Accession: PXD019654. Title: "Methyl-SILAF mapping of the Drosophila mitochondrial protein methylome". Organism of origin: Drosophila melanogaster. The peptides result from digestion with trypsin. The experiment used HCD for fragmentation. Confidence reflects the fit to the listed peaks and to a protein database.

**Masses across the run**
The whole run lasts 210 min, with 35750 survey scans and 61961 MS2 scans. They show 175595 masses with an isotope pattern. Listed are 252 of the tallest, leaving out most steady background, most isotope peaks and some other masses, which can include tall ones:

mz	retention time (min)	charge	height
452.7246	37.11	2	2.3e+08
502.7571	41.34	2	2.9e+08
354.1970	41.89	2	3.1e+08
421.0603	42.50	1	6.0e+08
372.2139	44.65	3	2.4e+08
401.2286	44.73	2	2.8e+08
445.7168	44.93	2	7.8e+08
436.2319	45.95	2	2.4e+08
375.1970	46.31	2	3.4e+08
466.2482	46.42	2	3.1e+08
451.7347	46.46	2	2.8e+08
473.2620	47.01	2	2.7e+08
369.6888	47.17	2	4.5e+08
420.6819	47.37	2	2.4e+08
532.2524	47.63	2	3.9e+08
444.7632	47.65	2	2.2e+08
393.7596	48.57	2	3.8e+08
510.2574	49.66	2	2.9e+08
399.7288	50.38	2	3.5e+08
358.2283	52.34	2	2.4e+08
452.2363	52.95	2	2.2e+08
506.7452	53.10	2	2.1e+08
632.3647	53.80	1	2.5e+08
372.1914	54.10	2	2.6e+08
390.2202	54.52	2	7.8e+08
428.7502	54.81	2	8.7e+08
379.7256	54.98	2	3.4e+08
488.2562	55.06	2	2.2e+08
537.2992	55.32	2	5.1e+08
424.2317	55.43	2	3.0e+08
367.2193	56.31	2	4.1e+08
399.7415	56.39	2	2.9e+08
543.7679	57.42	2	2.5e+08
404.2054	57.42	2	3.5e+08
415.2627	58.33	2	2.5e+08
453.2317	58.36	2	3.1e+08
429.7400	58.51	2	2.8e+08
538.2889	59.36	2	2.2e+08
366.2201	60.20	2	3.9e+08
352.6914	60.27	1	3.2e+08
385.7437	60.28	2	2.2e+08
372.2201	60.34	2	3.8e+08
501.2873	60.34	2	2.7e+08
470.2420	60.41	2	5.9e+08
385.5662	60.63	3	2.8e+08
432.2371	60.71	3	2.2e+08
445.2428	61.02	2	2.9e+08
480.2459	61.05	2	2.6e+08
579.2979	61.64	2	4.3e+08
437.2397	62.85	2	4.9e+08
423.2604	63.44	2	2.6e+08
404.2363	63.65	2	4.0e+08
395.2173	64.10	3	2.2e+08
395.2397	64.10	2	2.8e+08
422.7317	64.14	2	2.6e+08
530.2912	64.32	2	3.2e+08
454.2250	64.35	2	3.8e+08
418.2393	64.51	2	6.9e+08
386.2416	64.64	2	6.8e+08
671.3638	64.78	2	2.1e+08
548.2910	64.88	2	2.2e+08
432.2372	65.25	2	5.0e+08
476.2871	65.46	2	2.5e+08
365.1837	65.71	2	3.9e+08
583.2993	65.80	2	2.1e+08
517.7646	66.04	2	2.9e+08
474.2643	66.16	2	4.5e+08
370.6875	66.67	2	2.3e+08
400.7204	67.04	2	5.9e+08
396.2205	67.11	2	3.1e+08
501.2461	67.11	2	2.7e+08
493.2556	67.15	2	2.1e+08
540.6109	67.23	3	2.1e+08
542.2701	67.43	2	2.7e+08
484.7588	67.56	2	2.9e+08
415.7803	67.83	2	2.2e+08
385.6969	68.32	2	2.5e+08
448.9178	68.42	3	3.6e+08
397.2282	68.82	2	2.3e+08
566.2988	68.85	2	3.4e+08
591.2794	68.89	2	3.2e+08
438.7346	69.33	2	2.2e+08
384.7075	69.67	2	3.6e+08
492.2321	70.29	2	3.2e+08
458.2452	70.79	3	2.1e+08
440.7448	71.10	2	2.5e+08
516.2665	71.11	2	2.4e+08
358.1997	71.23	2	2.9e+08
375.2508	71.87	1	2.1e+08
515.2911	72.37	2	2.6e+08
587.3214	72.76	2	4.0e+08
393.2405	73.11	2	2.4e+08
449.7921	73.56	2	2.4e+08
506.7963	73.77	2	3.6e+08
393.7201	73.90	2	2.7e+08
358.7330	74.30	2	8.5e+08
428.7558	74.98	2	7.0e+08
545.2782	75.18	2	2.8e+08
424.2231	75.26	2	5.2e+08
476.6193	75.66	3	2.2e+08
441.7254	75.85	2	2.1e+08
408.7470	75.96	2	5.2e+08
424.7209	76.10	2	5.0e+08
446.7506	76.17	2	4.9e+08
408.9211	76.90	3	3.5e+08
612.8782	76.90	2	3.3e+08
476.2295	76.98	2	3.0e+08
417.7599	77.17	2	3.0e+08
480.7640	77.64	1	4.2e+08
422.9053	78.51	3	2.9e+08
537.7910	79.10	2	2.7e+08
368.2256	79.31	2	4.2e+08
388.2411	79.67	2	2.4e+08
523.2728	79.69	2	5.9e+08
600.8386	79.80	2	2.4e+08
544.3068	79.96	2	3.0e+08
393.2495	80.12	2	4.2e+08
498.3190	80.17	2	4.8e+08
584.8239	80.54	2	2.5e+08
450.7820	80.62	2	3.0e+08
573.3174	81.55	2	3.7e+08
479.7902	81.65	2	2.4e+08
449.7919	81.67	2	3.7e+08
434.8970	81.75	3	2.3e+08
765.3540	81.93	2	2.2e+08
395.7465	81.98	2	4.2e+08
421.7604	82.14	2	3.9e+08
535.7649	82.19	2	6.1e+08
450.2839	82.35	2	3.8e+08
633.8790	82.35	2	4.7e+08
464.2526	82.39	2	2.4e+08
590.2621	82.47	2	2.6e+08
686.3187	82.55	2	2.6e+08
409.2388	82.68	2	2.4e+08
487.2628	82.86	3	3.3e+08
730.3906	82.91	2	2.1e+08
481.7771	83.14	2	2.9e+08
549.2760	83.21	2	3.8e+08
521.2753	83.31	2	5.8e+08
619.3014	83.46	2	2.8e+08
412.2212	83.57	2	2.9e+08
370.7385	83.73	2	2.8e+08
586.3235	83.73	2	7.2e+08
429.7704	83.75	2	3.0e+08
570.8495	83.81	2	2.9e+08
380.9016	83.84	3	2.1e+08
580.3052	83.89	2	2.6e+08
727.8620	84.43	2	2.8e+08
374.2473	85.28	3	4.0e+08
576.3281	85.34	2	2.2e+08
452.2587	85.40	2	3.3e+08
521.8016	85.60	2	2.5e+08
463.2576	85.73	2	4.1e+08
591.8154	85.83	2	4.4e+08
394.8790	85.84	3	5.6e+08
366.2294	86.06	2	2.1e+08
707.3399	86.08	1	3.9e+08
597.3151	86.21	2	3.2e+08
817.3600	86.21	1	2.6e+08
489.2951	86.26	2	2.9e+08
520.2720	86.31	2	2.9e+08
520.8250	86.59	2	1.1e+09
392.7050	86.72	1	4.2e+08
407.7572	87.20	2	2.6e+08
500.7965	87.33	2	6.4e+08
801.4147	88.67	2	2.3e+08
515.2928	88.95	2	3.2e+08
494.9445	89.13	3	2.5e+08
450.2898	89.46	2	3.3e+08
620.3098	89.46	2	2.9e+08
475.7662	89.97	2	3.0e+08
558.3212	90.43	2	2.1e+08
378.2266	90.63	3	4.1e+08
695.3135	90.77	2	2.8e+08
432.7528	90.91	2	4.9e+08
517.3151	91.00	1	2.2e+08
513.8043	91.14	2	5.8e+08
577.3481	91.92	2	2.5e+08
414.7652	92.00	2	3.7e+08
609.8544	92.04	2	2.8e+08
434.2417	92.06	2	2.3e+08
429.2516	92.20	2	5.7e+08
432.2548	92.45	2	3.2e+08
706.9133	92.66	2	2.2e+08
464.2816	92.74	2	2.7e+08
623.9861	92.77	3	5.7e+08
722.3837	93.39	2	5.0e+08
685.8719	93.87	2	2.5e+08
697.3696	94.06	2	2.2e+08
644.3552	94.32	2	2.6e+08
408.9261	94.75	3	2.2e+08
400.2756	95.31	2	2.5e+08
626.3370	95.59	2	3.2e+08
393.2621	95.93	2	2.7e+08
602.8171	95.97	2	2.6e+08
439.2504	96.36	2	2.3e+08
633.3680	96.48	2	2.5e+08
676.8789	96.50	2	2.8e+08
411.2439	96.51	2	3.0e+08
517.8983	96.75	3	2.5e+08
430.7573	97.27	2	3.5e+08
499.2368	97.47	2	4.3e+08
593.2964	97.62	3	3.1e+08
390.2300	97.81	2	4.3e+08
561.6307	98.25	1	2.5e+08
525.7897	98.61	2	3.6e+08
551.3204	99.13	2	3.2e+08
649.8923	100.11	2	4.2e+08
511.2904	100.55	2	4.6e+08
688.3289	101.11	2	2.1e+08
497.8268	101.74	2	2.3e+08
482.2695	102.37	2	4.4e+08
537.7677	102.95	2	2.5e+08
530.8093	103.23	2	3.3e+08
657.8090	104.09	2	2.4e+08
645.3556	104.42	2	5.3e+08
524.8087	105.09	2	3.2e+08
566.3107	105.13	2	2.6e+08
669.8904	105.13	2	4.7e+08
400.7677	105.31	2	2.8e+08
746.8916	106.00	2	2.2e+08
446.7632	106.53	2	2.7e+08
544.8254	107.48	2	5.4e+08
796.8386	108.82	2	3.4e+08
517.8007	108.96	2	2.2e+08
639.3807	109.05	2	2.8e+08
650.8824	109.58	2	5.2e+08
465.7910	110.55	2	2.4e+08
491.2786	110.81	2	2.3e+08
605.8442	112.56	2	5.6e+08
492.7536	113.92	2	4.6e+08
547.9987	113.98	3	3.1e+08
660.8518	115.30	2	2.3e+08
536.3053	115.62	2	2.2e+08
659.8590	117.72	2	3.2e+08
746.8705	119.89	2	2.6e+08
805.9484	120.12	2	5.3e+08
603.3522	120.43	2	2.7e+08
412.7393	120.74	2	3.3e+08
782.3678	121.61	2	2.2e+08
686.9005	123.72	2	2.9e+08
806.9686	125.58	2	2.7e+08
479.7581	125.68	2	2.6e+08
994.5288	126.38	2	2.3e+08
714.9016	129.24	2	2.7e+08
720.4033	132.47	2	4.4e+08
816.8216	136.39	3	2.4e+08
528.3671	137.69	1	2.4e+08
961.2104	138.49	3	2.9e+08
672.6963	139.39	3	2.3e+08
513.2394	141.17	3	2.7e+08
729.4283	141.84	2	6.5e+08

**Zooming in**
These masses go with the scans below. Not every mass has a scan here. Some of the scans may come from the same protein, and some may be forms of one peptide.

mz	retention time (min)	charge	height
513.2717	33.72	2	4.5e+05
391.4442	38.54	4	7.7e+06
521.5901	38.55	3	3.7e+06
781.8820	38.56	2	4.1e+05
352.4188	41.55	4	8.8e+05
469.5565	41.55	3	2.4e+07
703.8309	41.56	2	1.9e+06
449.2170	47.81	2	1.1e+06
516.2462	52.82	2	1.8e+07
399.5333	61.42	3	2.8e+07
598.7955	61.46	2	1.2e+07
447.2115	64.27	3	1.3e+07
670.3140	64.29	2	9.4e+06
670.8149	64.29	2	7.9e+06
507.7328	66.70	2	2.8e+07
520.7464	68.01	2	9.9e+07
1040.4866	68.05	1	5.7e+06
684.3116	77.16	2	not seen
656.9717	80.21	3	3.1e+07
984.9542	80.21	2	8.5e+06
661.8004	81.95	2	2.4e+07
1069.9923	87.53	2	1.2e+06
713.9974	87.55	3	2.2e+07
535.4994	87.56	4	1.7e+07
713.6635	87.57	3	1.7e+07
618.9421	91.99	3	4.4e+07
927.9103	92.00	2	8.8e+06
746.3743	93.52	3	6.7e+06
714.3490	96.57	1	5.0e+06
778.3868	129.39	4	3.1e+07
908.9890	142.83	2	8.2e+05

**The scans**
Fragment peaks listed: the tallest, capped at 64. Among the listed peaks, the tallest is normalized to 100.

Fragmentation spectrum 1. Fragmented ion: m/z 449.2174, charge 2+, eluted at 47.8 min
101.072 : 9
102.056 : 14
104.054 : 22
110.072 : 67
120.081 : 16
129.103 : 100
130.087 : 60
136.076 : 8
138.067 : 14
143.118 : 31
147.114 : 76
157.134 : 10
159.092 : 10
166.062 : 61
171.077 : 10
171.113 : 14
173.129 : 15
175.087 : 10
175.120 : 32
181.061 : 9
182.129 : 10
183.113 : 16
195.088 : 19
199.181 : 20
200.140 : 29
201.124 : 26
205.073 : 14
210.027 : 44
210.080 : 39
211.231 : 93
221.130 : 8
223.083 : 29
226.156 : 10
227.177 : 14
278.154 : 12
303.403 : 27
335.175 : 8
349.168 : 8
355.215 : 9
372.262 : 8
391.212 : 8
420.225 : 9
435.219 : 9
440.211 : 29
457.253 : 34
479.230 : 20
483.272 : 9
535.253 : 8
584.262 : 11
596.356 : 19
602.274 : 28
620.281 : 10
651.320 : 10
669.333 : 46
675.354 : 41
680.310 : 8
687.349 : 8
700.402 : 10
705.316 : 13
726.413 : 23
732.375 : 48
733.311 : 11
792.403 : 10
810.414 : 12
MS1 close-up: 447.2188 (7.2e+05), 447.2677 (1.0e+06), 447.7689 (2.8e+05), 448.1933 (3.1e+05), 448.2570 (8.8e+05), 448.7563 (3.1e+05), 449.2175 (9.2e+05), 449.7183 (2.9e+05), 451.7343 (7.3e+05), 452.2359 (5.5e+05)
Marked peaks:
y1-18: 129.103
y1: 147.114
immonium H: 110.072
b1: 166.062
y1-17: 130.087
y8: 732.375
y7: 675.354
b2: 223.083
parent-18^2+: 440.211
b7-18: 602.274
immonium M: 104.054
y5: 479.230
a2: 195.088
b2-18: 205.073
a1: 138.067
y2: 278.154
b8-18: 733.311
b7: 620.281
y3: 335.175
Best hit: (fo)-HGPVGSGMK, fairly high, 90%

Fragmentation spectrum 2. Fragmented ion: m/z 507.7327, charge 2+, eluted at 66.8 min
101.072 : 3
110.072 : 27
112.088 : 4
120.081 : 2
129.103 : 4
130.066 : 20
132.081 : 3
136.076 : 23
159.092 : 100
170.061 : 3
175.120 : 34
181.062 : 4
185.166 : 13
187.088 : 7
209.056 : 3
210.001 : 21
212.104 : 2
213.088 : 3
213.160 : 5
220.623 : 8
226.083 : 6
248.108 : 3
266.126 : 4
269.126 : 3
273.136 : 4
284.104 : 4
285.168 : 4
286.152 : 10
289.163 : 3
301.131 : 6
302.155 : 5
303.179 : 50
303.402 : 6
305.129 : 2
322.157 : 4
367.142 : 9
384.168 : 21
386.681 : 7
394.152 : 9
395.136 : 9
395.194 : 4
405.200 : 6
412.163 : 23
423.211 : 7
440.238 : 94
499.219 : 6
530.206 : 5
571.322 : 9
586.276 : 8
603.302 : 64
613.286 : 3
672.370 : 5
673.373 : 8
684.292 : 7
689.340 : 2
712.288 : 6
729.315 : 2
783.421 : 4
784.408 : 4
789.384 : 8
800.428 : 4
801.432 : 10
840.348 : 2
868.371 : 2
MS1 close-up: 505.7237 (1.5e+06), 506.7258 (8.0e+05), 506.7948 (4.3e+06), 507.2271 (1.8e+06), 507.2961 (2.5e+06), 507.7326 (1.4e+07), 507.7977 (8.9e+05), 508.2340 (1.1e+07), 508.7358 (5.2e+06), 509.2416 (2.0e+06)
Marked peaks:
immonium W: 159.092
y3: 440.238
y4: 603.302
y2: 303.179
y1: 175.120
immonium H: 110.072
immonium Y: 136.076
b3: 412.163
a3: 384.168
y2-17: 286.152
b3-17: 395.136
b3-18: 394.152
y5: 789.384
y4-17: 586.276
y3-17: 423.211
a5: 684.292
y5-17^2+: 386.681
parent-17^2+: 499.219
int NW: 301.131
b5: 712.288
b2: 226.083
y4^2+: 302.155
immonium R-17: 112.088
int HQ: 266.126
int NW-28: 273.136
y2-18: 285.168
y5^2+: 395.194
immonium Q: 101.072
b2-17: 209.056
b6: 840.348
Best hit: (pyro)-QNWYHQR, high, 99%

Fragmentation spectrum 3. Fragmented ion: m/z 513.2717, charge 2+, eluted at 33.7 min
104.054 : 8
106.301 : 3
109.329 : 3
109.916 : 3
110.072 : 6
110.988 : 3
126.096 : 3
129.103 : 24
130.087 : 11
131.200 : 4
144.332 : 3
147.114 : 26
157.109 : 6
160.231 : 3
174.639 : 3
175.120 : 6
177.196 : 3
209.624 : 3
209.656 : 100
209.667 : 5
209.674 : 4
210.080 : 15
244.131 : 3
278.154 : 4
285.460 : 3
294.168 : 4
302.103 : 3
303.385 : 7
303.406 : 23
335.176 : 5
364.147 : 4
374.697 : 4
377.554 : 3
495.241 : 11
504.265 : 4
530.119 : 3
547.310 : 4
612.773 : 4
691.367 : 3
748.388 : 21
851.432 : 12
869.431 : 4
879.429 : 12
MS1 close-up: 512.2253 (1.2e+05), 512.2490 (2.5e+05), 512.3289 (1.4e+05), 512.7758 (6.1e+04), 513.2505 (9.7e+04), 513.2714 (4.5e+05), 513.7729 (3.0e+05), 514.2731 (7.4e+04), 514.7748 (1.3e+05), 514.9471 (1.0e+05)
Compared with scan 1, this peptide measures about 128.11 Da heavier. The peaks in common include that scan's y1, y2 and y3. Moved by the same mass: that scan's b1 to 294.168 (b2 here), b7 to 748.388 (b8 here).
Marked peaks:
y1: 147.114
y1-18: 129.103
b8: 748.388
a9: 851.432
b9: 879.429
y1-17: 130.087
immonium M: 104.054
immonium H: 110.072
y3: 335.176
y9: 869.431
parent-18^2+: 504.265
b5: 547.310
y2: 278.154
b8^2+: 374.697
b2: 294.168
b7: 691.367
int VGS: 244.131
Best hit: RHGPVGSGMK, high, 99%

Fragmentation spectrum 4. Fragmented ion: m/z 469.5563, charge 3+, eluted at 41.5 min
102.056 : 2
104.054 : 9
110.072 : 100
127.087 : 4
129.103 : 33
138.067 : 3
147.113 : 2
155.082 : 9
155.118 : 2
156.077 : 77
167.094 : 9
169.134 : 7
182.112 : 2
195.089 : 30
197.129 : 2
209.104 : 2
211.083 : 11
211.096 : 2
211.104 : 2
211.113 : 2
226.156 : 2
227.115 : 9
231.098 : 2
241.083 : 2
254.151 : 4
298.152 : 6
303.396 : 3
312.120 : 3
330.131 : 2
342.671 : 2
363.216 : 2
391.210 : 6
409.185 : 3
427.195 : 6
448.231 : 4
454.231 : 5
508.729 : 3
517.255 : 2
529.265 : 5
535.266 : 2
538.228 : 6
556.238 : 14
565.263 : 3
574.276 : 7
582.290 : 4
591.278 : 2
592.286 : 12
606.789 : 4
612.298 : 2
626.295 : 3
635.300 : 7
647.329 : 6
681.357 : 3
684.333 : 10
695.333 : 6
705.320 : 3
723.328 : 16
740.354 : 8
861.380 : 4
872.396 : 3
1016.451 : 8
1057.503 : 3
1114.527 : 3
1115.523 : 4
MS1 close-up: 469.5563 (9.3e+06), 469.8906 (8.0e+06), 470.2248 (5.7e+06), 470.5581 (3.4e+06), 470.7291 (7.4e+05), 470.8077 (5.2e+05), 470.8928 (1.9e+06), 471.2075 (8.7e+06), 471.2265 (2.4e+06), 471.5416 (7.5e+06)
Marked peaks:
immonium H: 110.072
y1: 156.077
b2: 195.089
b8: 723.328
y5: 556.238
b7: 592.286
y6: 684.333
a2: 167.094
immonium M: 104.054
int GP: 155.082
y2: 227.115
y10: 1016.451
int PV-28: 169.134
b7-18: 574.276
y13^2+: 635.300
b4: 391.210
y4: 427.195
y3: 298.152
y5-18: 538.228
a8: 695.333
int GP-28: 127.087
b5: 448.231
y12^2+: 606.789
y11: 1115.523
int GPV: 254.151
y10^2+: 508.729
b8-18: 705.320
y1-18: 138.067
y4-18: 409.185
int EEA-18: 312.120
y8: 872.396
b13^2+: 626.295
b6: 535.266
y6^2+: 342.671
int PV: 197.129
y2-18: 209.104
int EEA: 330.131
a4: 363.216
immonium E: 102.056
b6-18: 517.255
Best hit: HGPVGSGMKEEAAH, high, 99%

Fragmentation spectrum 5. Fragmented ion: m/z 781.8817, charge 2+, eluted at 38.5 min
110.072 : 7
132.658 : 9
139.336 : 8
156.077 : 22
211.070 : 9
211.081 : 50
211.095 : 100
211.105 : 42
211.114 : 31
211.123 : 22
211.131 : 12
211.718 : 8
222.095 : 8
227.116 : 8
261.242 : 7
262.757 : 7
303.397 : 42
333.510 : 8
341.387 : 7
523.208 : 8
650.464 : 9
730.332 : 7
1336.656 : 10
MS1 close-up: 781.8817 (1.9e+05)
Marked peaks:
y1: 156.077
b13: 1336.656
y2: 227.116
immonium H: 110.072
Best hit: RHGPVGSGMKEEAAH, low, 60%

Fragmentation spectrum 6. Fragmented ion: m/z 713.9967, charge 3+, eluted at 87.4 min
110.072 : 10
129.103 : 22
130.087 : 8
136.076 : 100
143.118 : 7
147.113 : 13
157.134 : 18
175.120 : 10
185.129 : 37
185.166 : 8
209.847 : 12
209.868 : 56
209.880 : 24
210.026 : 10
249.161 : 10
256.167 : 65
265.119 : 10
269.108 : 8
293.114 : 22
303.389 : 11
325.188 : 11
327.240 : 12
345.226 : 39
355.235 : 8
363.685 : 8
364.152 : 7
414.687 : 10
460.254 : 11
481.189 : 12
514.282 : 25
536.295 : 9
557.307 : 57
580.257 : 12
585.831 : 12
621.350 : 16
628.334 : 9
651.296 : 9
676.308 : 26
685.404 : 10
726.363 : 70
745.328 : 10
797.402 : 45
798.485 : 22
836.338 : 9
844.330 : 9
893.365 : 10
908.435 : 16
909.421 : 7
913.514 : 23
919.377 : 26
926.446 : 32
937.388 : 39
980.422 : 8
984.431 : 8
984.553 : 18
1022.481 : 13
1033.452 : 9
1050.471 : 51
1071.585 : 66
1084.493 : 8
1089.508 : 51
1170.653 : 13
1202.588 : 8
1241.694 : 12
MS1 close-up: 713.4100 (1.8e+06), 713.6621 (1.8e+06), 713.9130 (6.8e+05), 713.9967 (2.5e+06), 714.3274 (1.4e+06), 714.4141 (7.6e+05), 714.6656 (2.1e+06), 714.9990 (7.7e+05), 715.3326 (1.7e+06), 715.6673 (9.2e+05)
Marked peaks:
immonium Y: 136.076
y6: 726.363
b8: 1050.471
y9: 1089.508
y7: 797.402
b7: 937.388
y8: 926.446
b7-18: 919.377
b5: 676.308
y4: 514.282
y1-18: 129.103
int YE: 293.114
y8-18: 908.435
a8: 1022.481
y1: 147.113
int PDHMV: 580.257
int PDHM: 481.189
int YE-28: 265.119
immonium H: 110.072
b6: 836.338
b8-17: 1033.452
int HM: 269.108
y1-17: 130.087
y6^2+: 363.685
y10: 1202.588
int YEA: 364.152
y8-17: 909.421
Best hit: QRFEDC(cam)TLYEAPDHMVK picked at isotope +1, high, 99%

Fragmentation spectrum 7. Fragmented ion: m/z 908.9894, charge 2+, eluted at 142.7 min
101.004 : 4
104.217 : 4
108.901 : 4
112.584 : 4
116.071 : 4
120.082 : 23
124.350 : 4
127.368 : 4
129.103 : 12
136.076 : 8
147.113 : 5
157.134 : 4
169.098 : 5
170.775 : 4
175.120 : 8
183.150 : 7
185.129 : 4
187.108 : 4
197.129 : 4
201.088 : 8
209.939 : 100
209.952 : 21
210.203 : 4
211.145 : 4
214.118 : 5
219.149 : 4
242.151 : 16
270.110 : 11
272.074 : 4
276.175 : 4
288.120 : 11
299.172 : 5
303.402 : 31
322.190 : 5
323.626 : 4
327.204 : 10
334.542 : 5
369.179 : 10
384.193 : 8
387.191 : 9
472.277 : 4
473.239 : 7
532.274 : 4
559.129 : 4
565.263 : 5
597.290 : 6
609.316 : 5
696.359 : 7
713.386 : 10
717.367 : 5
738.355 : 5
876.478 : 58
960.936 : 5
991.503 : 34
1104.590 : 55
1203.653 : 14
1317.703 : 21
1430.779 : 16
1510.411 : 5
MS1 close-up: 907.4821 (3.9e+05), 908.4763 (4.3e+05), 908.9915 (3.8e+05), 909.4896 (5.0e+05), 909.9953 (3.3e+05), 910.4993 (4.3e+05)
Marked peaks:
y7: 876.478
y9: 1104.590
y8: 991.503
immonium F: 120.082
y11: 1317.703
y12: 1430.779
y10: 1203.653
b3-18: 270.110
b3: 288.120
b7: 713.386
b4-18: 369.179
int VLN: 327.204
b4: 387.191
b2: 201.088
y1: 175.120
int PI-28: 183.150
b7-17: 696.359
b6-17: 597.290
y4: 609.316
int NV: 214.118
int SV-18: 169.098
y2: 322.190
int SV: 187.108
int PI: 211.145
Best hit: AESVLNVIDGPITWFR, high, 99%

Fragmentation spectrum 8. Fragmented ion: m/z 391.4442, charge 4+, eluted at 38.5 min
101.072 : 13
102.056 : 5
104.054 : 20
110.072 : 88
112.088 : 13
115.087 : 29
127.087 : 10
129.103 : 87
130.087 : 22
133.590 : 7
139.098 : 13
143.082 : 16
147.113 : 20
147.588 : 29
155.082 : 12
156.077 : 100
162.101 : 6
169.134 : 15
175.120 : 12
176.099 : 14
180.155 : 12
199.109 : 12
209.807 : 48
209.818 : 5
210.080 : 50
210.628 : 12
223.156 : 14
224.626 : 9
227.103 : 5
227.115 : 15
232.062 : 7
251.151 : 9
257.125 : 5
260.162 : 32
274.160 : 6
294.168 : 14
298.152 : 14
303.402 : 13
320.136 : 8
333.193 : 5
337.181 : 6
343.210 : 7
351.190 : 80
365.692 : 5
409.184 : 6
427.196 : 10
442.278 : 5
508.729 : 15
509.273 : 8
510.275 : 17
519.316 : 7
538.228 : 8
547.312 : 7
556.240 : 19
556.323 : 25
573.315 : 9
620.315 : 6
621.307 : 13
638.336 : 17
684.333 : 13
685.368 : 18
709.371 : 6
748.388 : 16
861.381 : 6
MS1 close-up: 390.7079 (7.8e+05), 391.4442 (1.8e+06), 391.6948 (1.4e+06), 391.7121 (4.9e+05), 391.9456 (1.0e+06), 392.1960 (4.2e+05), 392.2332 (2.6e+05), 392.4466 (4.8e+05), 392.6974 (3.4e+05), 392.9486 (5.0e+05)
Relative to scan 4, the neutral mass is about 156.10 Da heavier. Shared peaks include that scan's y1, y2, y3, y4, y5, y6 and y10^2+. Moved by the same mass: scan 4's b2 to 351.190 (b3 here), b4 to 547.312 (b5 here), b7 to 748.388 (b8 here).
Marked peaks:
y1: 156.077
immonium H: 110.072
b3: 351.190
b2^2+: 147.588
int AA-28: 115.087
immonium M: 104.054
y5: 556.240
int AA: 143.082
b8: 748.388
y10^2+: 508.729
y2: 227.115
b2: 294.168
b3^2+: 176.099
y3: 298.152
y6: 684.333
immonium R-17: 112.088
int GP: 155.082
y4: 427.196
int GP-28: 127.087
b4^2+: 224.626
y5-18: 538.228
a5: 519.316
b5: 547.312
b7-18^2+: 337.181
y4-18: 409.184
b5^2+: 274.160
immonium E: 102.056
b8-18^2+: 365.692
Best hit: RHGPVGSGMKEEAAH, high, 99%

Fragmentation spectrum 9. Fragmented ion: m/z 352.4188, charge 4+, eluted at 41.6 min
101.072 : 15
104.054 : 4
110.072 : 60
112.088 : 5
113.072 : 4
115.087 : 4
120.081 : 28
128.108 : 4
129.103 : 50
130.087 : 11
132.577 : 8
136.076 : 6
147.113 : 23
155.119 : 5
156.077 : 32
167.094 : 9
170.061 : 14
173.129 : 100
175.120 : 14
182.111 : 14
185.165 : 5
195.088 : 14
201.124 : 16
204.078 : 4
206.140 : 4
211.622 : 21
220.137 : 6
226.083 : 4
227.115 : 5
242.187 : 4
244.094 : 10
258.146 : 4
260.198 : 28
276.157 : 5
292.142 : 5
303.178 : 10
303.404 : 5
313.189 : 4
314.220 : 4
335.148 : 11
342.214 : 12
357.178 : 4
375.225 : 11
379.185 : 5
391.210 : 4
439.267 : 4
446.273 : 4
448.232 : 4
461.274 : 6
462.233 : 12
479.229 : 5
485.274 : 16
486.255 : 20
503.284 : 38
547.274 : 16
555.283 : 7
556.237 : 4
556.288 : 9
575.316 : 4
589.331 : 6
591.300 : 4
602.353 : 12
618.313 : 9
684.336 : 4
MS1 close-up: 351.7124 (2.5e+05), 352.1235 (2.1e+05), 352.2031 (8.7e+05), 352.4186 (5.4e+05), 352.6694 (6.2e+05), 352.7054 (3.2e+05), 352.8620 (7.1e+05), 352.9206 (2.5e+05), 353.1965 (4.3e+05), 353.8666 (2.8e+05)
Same neutral mass as scan 4, at another charge and at about the same time. The peaks in common include that scan's b2, b4, b5, y1, y2, y5 and y6.
Marked peaks:
immonium H: 110.072
y1: 156.077
b2: 195.088
a2: 167.094
b3: 292.142
y2: 227.115
immonium M: 104.054
y5: 556.237
b4: 391.210
y6: 684.336
b5: 448.232
Best hit: HGPVGSGMKEEAAH, high, 99%

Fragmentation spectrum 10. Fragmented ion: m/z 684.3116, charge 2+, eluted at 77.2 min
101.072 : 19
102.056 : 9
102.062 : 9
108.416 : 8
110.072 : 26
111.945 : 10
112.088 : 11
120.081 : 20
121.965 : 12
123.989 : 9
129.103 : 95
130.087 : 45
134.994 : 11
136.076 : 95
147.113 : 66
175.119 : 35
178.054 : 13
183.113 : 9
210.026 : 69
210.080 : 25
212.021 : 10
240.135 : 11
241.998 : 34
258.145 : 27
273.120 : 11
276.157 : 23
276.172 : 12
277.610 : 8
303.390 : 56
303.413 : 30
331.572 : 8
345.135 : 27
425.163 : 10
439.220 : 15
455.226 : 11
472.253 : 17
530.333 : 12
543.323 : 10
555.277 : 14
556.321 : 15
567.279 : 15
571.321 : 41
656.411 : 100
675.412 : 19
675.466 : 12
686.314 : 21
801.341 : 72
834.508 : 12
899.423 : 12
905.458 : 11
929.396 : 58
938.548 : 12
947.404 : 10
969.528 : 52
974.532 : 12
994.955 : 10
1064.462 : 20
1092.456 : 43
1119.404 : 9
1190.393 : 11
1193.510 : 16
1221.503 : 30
Marked peaks:
immonium Y: 136.076
y1-18: 129.103
b6: 801.341
y1: 147.113
b7: 929.396
y1-17: 130.087
b8: 1092.456
b9: 1221.503
b2: 345.135
y2-18: 258.145
y2: 276.157
b5: 686.314
a8: 1064.462
immonium Q: 101.072
a9: 1193.510
y3: 439.220
y4: 567.279
b4: 555.277
immonium R-17: 112.088
b3-17: 425.163
immonium E: 102.056
Best hit: (fo)-C(cam)RPLMDQYEK, medium, 80%

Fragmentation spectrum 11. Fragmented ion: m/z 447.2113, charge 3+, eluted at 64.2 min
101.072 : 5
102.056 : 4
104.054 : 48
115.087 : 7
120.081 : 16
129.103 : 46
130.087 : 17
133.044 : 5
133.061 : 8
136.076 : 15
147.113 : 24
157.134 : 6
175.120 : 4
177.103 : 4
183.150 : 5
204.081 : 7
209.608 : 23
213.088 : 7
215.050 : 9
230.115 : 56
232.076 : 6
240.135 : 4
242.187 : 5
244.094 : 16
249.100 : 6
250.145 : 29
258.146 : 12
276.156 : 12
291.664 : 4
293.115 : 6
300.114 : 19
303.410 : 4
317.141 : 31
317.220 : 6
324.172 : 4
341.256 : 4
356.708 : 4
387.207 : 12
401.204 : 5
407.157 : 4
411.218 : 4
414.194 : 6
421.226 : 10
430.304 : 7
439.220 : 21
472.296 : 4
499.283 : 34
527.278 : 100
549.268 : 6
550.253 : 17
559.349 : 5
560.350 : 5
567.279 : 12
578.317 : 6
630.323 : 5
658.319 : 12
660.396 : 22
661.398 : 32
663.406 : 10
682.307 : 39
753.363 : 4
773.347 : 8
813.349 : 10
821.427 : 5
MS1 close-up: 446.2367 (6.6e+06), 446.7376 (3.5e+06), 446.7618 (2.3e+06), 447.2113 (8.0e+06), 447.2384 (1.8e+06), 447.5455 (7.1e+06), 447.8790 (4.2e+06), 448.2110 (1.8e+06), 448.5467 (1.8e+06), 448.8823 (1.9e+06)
Marked peaks:
b4: 527.278
immonium M: 104.054
y1-18: 129.103
y5: 682.307
a4: 499.283
b2: 317.141
y1: 147.113
y3: 439.220
b2-17: 300.114
y1-17: 130.087
y4-17: 550.253
int DQ: 244.094
immonium Y: 136.076
y2: 276.156
y2-18: 258.146
y4: 567.279
b5: 658.319
y6: 813.349
b6: 773.347
y4-18: 549.268
b3: 414.194
int YE: 293.115
a1: 133.044
a5: 630.323
immonium Q: 101.072
immonium E: 102.056
int DQY: 407.157
Best hit: C(cam)RPLMDQYEK, high, 99%
Further peaks fit a co-eluting peptide: AC(cam)TELGIK (2+, m/z 446.24): b2 232.076, y3 317.220, y4 430.304, y5 559.349, y6 660.396

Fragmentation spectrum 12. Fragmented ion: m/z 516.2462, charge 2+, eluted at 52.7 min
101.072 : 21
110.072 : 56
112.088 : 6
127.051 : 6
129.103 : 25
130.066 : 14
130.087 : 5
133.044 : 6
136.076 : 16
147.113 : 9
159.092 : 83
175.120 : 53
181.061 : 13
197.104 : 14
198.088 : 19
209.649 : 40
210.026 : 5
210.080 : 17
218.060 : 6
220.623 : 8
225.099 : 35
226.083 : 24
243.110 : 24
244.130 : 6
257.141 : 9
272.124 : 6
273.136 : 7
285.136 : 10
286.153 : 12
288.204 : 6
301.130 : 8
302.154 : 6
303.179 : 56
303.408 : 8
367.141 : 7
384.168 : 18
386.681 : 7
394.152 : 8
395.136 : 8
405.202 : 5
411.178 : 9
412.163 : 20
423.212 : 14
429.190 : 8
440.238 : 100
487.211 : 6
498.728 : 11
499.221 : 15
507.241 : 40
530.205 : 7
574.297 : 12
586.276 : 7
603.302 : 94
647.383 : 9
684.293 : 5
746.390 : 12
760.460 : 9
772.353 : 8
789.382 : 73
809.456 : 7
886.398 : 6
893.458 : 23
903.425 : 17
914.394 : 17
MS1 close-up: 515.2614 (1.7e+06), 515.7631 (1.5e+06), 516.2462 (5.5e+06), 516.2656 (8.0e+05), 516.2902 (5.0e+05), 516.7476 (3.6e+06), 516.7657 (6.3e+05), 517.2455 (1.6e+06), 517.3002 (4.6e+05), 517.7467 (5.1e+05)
Against scan 2, this peptide measures about 17.03 Da heavier. Recurring here: that scan's y1, y2, y3, y4, y4^2+ and y5. Moved by the same mass: scan 2's b2 to 243.110, b3 to 429.190.
Marked peaks:
y3: 440.238
y4: 603.302
immonium W: 159.092
y5: 789.382
y2: 303.179
immonium H: 110.072
y1: 175.120
parent-18^2+: 507.241
b2-18: 225.099
b2-17: 226.083
b2: 243.110
a1: 101.072
b3-17: 412.163
y6: 903.425
immonium Y: 136.076
y3-17: 423.212
y2-17: 286.153
b3-18: 411.178
b3: 429.190
int NW: 301.130
y5-17: 772.353
y4-17: 586.276
y5-17^2+: 386.681
int NW-28: 273.136
y6-17: 886.398
immonium R-17: 112.088
y4^2+: 302.154
int WYH: 487.211
Best hit: QNWYHQR, high, 99%

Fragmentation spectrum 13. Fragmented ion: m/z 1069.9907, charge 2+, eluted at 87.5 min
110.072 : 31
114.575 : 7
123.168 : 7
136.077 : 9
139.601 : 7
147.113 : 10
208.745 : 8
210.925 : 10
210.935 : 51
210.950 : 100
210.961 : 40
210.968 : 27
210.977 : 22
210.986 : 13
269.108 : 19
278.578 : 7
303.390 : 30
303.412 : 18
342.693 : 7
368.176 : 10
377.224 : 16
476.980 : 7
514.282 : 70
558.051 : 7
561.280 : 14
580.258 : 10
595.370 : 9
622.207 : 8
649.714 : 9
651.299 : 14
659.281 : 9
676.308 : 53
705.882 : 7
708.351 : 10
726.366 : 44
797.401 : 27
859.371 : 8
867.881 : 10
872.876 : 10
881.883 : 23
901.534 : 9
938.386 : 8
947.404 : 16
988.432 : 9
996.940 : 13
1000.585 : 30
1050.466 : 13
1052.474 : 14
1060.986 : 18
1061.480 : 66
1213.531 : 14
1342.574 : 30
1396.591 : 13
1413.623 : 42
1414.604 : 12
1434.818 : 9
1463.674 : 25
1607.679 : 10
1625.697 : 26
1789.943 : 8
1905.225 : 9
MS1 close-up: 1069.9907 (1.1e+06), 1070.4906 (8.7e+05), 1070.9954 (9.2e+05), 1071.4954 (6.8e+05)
Marked peaks:
y4: 514.282
parent-17^2+: 1061.480
b5: 676.308
y6: 726.366
b11: 1413.623
immonium H: 110.072
b10: 1342.574
y7: 797.401
b13: 1625.697
y12: 1463.674
b14^2+: 881.883
int HM: 269.108
parent-18^2+: 1060.986
y3: 377.224
b15^2+: 947.404
b9: 1213.531
b4: 561.280
b8: 1050.466
b11-17: 1396.591
b16^2+: 996.940
b13-18: 1607.679
y6-18: 708.351
int PDHMV: 580.258
y1: 147.113
b14-18^2+: 872.876
int HMV: 368.176
b16-17^2+: 988.432
b5-17: 659.281
immonium Y: 136.077
Best hit: QRFEDC(cam)TLYEAPDHMVK, high, 99%

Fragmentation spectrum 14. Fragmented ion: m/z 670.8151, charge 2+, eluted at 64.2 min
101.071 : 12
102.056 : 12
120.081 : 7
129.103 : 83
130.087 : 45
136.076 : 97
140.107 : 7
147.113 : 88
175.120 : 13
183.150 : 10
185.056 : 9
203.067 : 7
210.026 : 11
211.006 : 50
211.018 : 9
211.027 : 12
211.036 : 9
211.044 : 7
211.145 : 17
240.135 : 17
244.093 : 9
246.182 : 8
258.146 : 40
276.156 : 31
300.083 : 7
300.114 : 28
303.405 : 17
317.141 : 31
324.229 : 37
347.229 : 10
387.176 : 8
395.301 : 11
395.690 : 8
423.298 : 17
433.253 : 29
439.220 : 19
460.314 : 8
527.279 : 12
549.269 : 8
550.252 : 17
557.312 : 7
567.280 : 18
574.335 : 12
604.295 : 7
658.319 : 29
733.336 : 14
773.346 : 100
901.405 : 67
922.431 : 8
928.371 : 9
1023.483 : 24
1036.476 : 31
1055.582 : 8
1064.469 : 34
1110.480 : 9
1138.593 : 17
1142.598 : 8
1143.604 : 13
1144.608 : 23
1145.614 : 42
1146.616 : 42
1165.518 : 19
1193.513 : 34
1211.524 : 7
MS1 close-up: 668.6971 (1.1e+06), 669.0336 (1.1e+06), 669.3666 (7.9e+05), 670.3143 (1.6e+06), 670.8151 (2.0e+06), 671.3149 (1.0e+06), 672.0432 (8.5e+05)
Marked peaks:
b6: 773.346
immonium Y: 136.076
y1: 147.113
y1-18: 129.103
b7: 901.405
y1-17: 130.087
y2-18: 258.146
b9: 1193.513
b8: 1064.469
b2: 317.141
a8: 1036.476
y2: 276.156
b5: 658.319
b2-17: 300.114
y8: 1023.483
y3: 439.220
a9: 1165.518
y4: 567.280
y4-17: 550.252
int PL: 211.145
b4: 527.279
immonium E: 102.056
immonium Q: 101.071
int PL-28: 183.150
int DQ: 244.093
y4-18: 549.269
b6^2+: 387.176
Best hit: C(cam)RPLMDQYEK picked at isotope +1, high, 99%

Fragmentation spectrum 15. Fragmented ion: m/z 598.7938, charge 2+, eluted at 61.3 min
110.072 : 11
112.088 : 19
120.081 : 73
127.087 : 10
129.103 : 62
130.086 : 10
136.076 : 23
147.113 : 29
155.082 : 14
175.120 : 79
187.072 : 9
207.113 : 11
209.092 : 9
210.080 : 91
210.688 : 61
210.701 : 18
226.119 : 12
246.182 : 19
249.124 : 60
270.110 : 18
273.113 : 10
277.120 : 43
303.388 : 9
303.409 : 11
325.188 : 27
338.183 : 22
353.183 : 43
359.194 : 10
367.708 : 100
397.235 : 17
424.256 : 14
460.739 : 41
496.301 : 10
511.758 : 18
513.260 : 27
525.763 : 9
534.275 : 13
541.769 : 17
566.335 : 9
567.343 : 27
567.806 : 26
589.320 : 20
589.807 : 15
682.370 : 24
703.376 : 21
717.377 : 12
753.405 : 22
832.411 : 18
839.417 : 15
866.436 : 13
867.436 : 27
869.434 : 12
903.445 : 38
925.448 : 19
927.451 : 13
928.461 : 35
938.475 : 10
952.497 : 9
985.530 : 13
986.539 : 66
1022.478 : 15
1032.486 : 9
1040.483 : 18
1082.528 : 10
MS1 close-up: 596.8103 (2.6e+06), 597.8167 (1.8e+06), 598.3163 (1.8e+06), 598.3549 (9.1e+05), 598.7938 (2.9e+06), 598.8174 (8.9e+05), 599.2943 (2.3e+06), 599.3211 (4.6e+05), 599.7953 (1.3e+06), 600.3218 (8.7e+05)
Marked peaks:
y5^2+: 367.708
y1: 175.120
immonium F: 120.081
a2: 249.124
b2: 277.120
y7^2+: 460.739
y7-17: 903.445
y4-17: 589.320
immonium R-17: 112.088
y6-17: 832.411
b8: 1022.478
y5-17: 717.377
y5-17^2+: 359.194
y8-17: 1032.486
Best hit: FEADQQFRR, fairly high, 90%

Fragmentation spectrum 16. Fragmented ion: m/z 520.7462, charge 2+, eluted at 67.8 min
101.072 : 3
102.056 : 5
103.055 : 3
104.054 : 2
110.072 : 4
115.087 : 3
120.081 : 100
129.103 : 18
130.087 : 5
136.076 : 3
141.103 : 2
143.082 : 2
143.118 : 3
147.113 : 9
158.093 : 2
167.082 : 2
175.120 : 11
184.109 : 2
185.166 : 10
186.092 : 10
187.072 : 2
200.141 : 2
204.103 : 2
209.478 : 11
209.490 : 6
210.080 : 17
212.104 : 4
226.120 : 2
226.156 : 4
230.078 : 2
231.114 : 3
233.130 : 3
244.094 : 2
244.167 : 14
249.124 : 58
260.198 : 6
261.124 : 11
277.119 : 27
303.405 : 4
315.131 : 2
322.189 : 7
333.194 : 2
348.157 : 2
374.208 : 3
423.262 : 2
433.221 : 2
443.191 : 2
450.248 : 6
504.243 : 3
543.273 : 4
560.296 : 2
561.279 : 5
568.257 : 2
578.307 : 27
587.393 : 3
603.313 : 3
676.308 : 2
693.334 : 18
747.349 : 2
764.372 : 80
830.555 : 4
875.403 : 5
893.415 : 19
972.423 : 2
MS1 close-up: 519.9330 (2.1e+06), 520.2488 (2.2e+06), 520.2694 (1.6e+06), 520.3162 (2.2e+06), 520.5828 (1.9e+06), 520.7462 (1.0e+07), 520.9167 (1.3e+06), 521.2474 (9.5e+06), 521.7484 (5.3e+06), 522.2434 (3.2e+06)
Marked peaks:
immonium F: 120.081
y6: 764.372
a2: 249.124
y4: 578.307
b2: 277.119
y7: 893.415
y5: 693.334
y1: 175.120
y2: 322.189
y3: 450.248
immonium E: 102.056
y7-18: 875.403
y4-17: 561.279
immonium Q: 101.072
y3-17: 433.221
y1-17: 158.093
y4-18: 560.296
y6-17: 747.349
int ADQ: 315.131
b3: 348.157
int ADQQ: 443.191
int DQ: 244.094
int AD: 187.072
y5-17: 676.308
Best hit: FEADQQFR, high, 99%

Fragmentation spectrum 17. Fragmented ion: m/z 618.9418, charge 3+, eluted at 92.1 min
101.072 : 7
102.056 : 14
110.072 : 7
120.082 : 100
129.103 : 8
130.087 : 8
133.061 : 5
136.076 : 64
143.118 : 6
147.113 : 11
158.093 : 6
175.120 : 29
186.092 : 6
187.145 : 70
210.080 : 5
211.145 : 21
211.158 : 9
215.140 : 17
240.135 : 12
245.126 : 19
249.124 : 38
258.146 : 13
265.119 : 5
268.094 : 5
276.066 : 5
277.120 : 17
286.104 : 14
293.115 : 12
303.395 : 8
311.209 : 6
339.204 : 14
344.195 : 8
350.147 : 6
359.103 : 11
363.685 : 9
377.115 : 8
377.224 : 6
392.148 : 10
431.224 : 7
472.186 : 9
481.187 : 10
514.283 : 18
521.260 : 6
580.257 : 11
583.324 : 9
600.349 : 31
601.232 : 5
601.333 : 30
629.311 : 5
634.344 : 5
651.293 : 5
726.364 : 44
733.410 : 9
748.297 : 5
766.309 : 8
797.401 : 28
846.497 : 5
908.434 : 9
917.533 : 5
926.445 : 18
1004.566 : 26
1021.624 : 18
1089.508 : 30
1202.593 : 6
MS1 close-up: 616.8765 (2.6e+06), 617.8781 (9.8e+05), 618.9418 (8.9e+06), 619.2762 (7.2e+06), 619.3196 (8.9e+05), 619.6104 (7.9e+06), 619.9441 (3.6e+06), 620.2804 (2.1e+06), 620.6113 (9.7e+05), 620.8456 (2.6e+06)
Compared with scan 13, the neutral mass is about 284.16 Da lighter. The peaks in common include that scan's y1, y3, y4, y6 and y7. Shifted by that mass: that scan's b4 to 277.120 (b2 here), b5 to 392.148 (b3 here), b8 to 766.309 (b6 here).
Marked peaks:
immonium F: 120.082
int TL-28: 187.145
immonium Y: 136.076
y6: 726.364
a2: 249.124
y9: 1089.508
y7: 797.401
y8: 926.445
y4: 514.283
int TL: 215.140
b2: 277.120
immonium E: 102.056
int YE: 293.115
int DC(cam)T-18: 359.103
int PDHMV: 580.257
y1: 147.113
int PDHM: 481.187
b3: 392.148
y6^2+: 363.685
y8-18: 908.434
int DC(cam)T: 377.115
y1-18: 129.103
b6: 766.309
y1-17: 130.087
immonium H: 110.072
y10: 1202.593
int PDH: 350.147
y3: 377.224
y5: 629.311
int YE-28: 265.119
int DC(cam): 276.066
b6-18: 748.297
Best hit: FEDC(cam)TLYEAPDHMVK, high, 99%

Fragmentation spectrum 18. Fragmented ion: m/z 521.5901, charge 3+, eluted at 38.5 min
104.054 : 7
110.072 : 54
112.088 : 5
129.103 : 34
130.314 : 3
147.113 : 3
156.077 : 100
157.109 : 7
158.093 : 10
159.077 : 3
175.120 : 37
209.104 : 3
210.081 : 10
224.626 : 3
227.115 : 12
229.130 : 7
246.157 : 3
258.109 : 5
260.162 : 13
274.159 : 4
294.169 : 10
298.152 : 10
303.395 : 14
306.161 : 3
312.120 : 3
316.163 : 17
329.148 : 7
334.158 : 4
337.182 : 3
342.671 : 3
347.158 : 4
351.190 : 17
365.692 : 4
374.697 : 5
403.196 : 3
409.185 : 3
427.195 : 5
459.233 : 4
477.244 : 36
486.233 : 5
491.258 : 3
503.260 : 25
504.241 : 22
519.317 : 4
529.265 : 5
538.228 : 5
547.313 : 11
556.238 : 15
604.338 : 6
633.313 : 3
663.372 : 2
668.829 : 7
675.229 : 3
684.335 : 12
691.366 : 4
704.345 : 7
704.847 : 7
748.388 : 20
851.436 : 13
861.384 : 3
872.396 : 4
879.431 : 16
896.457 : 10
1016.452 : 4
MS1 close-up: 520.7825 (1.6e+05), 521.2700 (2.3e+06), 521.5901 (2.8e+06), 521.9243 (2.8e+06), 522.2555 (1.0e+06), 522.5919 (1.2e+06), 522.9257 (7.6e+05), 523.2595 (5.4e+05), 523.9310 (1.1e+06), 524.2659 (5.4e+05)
The same neutral mass as scan 8, at another charge and at about the same time. Shared peaks include that scan's b5^2+, b8, y1, y2, y3, y4, y5 and y6.
Marked peaks:
y1: 156.077
immonium H: 110.072
b8: 748.388
b3: 351.190
b9: 879.431
y5: 556.238
a9: 851.436
y6: 684.335
y2: 227.115
b5: 547.313
y3: 298.152
b2: 294.169
immonium M: 104.054
b13^2+: 668.829
b14^2+ isotope: 704.847
b14^2+: 704.345
b6: 604.338
y5-18: 538.228
immonium R-17: 112.088
b8^2+: 374.697
y4: 427.195
a5: 519.317
y8: 872.396
b7: 691.366
y10: 1016.452
b5^2+: 274.159
b8-18^2+: 365.692
y6^2+: 342.671
y2-18: 209.104
y4-18: 409.185
b12^2+: 633.313
b7-18^2+: 337.182
b4^2+: 224.626
a7: 663.372
Best hit: RHGPVGSGMKEEAAH, high, 99%

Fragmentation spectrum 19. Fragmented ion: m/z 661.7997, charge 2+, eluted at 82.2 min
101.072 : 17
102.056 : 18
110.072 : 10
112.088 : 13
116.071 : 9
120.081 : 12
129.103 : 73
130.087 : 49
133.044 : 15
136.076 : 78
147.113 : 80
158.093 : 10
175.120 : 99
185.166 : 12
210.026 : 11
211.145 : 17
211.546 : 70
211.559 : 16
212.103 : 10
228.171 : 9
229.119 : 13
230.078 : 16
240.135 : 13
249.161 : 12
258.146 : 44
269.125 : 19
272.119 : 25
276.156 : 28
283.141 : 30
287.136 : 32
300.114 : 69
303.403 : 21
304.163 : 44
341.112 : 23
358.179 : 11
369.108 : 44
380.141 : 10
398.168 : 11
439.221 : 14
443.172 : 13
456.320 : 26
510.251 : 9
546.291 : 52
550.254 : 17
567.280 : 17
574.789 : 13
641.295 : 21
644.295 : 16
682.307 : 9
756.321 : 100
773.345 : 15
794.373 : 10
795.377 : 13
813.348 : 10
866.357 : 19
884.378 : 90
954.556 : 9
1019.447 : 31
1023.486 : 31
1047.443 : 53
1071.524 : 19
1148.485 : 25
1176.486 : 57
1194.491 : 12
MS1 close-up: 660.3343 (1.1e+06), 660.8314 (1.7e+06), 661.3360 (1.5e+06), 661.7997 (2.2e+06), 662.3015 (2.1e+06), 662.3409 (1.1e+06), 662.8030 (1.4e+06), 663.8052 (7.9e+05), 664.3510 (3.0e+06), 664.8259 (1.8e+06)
Relative to scan 11, the neutral mass is about 17.03 Da lighter. Recurring here: scan 11's y1, y2, y3, y4, y5 and y6. Moved by the same mass: that scan's b2 to 300.114, b4 to 510.251, b5 to 641.295, b6 to 756.321.
Marked peaks:
b6: 756.321
b7: 884.378
y1: 147.113
immonium Y: 136.076
y1-18: 129.103
b2: 300.114
b9: 1176.486
b8: 1047.443
y1-17: 130.087
y2-18: 258.146
a8: 1019.447
y8: 1023.486
y2: 276.156
a9: 1148.485
a2: 272.119
b5: 641.295
immonium E: 102.056
y4: 567.280
y4-17: 550.254
int PL: 211.145
immonium Q: 101.072
y3: 439.221
immonium R-17: 112.088
y6-18^2+: 398.168
y6: 813.348
b3-17: 380.141
y5: 682.307
b4: 510.251
Best hit: C(pyrocam)RPLMDQYEK, medium, 75%

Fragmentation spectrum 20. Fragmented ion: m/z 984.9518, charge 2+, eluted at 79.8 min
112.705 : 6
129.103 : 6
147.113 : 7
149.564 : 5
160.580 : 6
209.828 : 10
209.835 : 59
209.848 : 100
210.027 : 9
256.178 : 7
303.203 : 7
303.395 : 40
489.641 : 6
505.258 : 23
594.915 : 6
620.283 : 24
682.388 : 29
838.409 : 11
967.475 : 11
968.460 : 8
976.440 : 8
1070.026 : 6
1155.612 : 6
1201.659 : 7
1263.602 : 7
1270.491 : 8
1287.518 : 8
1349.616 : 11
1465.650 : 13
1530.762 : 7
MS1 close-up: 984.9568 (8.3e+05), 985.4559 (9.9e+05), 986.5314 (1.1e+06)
Marked peaks:
b6: 682.388
y5: 620.283
y4: 505.258
b11: 1349.616
parent-17^2+: 976.440
y10: 1287.518
y10-17: 1270.491
b2: 256.178
Best hit: RVPTIDQC(cam)YTDDAVC(cam)R, fairly high, 90%

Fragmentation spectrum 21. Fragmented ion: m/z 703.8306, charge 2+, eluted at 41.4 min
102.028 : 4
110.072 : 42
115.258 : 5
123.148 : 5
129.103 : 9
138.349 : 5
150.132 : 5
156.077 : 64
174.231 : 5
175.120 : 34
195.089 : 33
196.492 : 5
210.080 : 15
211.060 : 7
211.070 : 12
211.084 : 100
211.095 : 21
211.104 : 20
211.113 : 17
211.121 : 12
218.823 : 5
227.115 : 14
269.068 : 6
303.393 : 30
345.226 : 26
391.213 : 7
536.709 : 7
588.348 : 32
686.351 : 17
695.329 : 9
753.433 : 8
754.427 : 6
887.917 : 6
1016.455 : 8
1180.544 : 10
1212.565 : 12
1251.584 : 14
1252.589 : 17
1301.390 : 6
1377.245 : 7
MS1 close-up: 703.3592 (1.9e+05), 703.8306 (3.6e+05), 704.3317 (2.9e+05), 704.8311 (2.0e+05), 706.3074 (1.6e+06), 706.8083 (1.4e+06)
The same neutral mass as scan 4, in a different charge state and at about the same time. The peaks in common include scan 4's b2, b4, y1, y2 and y10.
Marked peaks:
y1: 156.077
immonium H: 110.072
b2: 195.089
b13 isotope: 1252.589
b13: 1251.584
y2: 227.115
y12: 1212.565
b12: 1180.544
y10: 1016.455
b4: 391.213
Best hit: HGPVGSGMKEEAAH, fairly high, 90%

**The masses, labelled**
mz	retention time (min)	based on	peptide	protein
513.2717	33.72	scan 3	RHGPVGSGMK	ND-PDSW
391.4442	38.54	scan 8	RHGPVGSGMKEEAAH	ND-PDSW
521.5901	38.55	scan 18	RHGPVGSGMKEEAAH	ND-PDSW
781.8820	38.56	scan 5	RHGPVGSGMKEEAAH (uncertain)	ND-PDSW, if the peptide is right
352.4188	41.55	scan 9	HGPVGSGMKEEAAH	ND-PDSW
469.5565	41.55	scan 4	HGPVGSGMKEEAAH	ND-PDSW
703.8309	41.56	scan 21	HGPVGSGMKEEAAH	ND-PDSW
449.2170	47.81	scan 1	(fo)-HGPVGSGMK	ND-PDSW
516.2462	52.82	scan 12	QNWYHQR	ND-PDSW
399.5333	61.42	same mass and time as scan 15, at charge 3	FEADQQFRR	ND-PDSW
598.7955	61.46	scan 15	FEADQQFRR	ND-PDSW
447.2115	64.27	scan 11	C(cam)RPLMDQYEK	ND-PDSW
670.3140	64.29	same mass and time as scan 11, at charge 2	C(cam)RPLMDQYEK	ND-PDSW
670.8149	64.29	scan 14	C(cam)RPLMDQYEK picked at isotope +1	ND-PDSW
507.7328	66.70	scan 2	(pyro)-QNWYHQR	ND-PDSW
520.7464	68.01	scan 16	FEADQQFR	ND-PDSW
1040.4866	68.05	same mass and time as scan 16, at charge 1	FEADQQFR	ND-PDSW
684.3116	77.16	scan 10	(fo)-C(cam)RPLMDQYEK (uncertain)	ND-PDSW, if the peptide is right
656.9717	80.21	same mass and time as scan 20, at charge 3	RVPTIDQC(cam)YTDDAVC(cam)R	ND-PDSW
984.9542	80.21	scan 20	RVPTIDQC(cam)YTDDAVC(cam)R	ND-PDSW
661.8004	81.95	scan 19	C(pyrocam)RPLMDQYEK (uncertain)	ND-PDSW, if the peptide is right
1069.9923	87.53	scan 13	QRFEDC(cam)TLYEAPDHMVK	ND-PDSW
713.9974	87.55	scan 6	QRFEDC(cam)TLYEAPDHMVK picked at isotope +1	ND-PDSW
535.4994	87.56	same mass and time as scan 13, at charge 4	QRFEDC(cam)TLYEAPDHMVK	ND-PDSW
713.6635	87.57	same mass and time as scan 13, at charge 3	QRFEDC(cam)TLYEAPDHMVK	ND-PDSW
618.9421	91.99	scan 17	FEDC(cam)TLYEAPDHMVK	ND-PDSW
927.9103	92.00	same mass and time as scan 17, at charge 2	FEDC(cam)TLYEAPDHMVK	ND-PDSW
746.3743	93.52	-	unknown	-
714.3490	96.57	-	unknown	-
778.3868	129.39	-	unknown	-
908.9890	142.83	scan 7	AESVLNVIDGPITWFR	ND-PDSW

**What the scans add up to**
- Scans 1, 2, 3, 4, 6, 7, 8, 9, 11, 12, 13, 14, 15, 16, 17, 18, 20 and 21: 12 peptides of NADH dehydrogenase [ubiquinone] 1 beta subcomplex subunit 10 (ND-PDSW, Q9VQR2). These scans cover residues 12-27, 38-44, 47-71, 85-111 and 145-159 of its 159 residues. Scans 5, 10 and 19 may belong here too.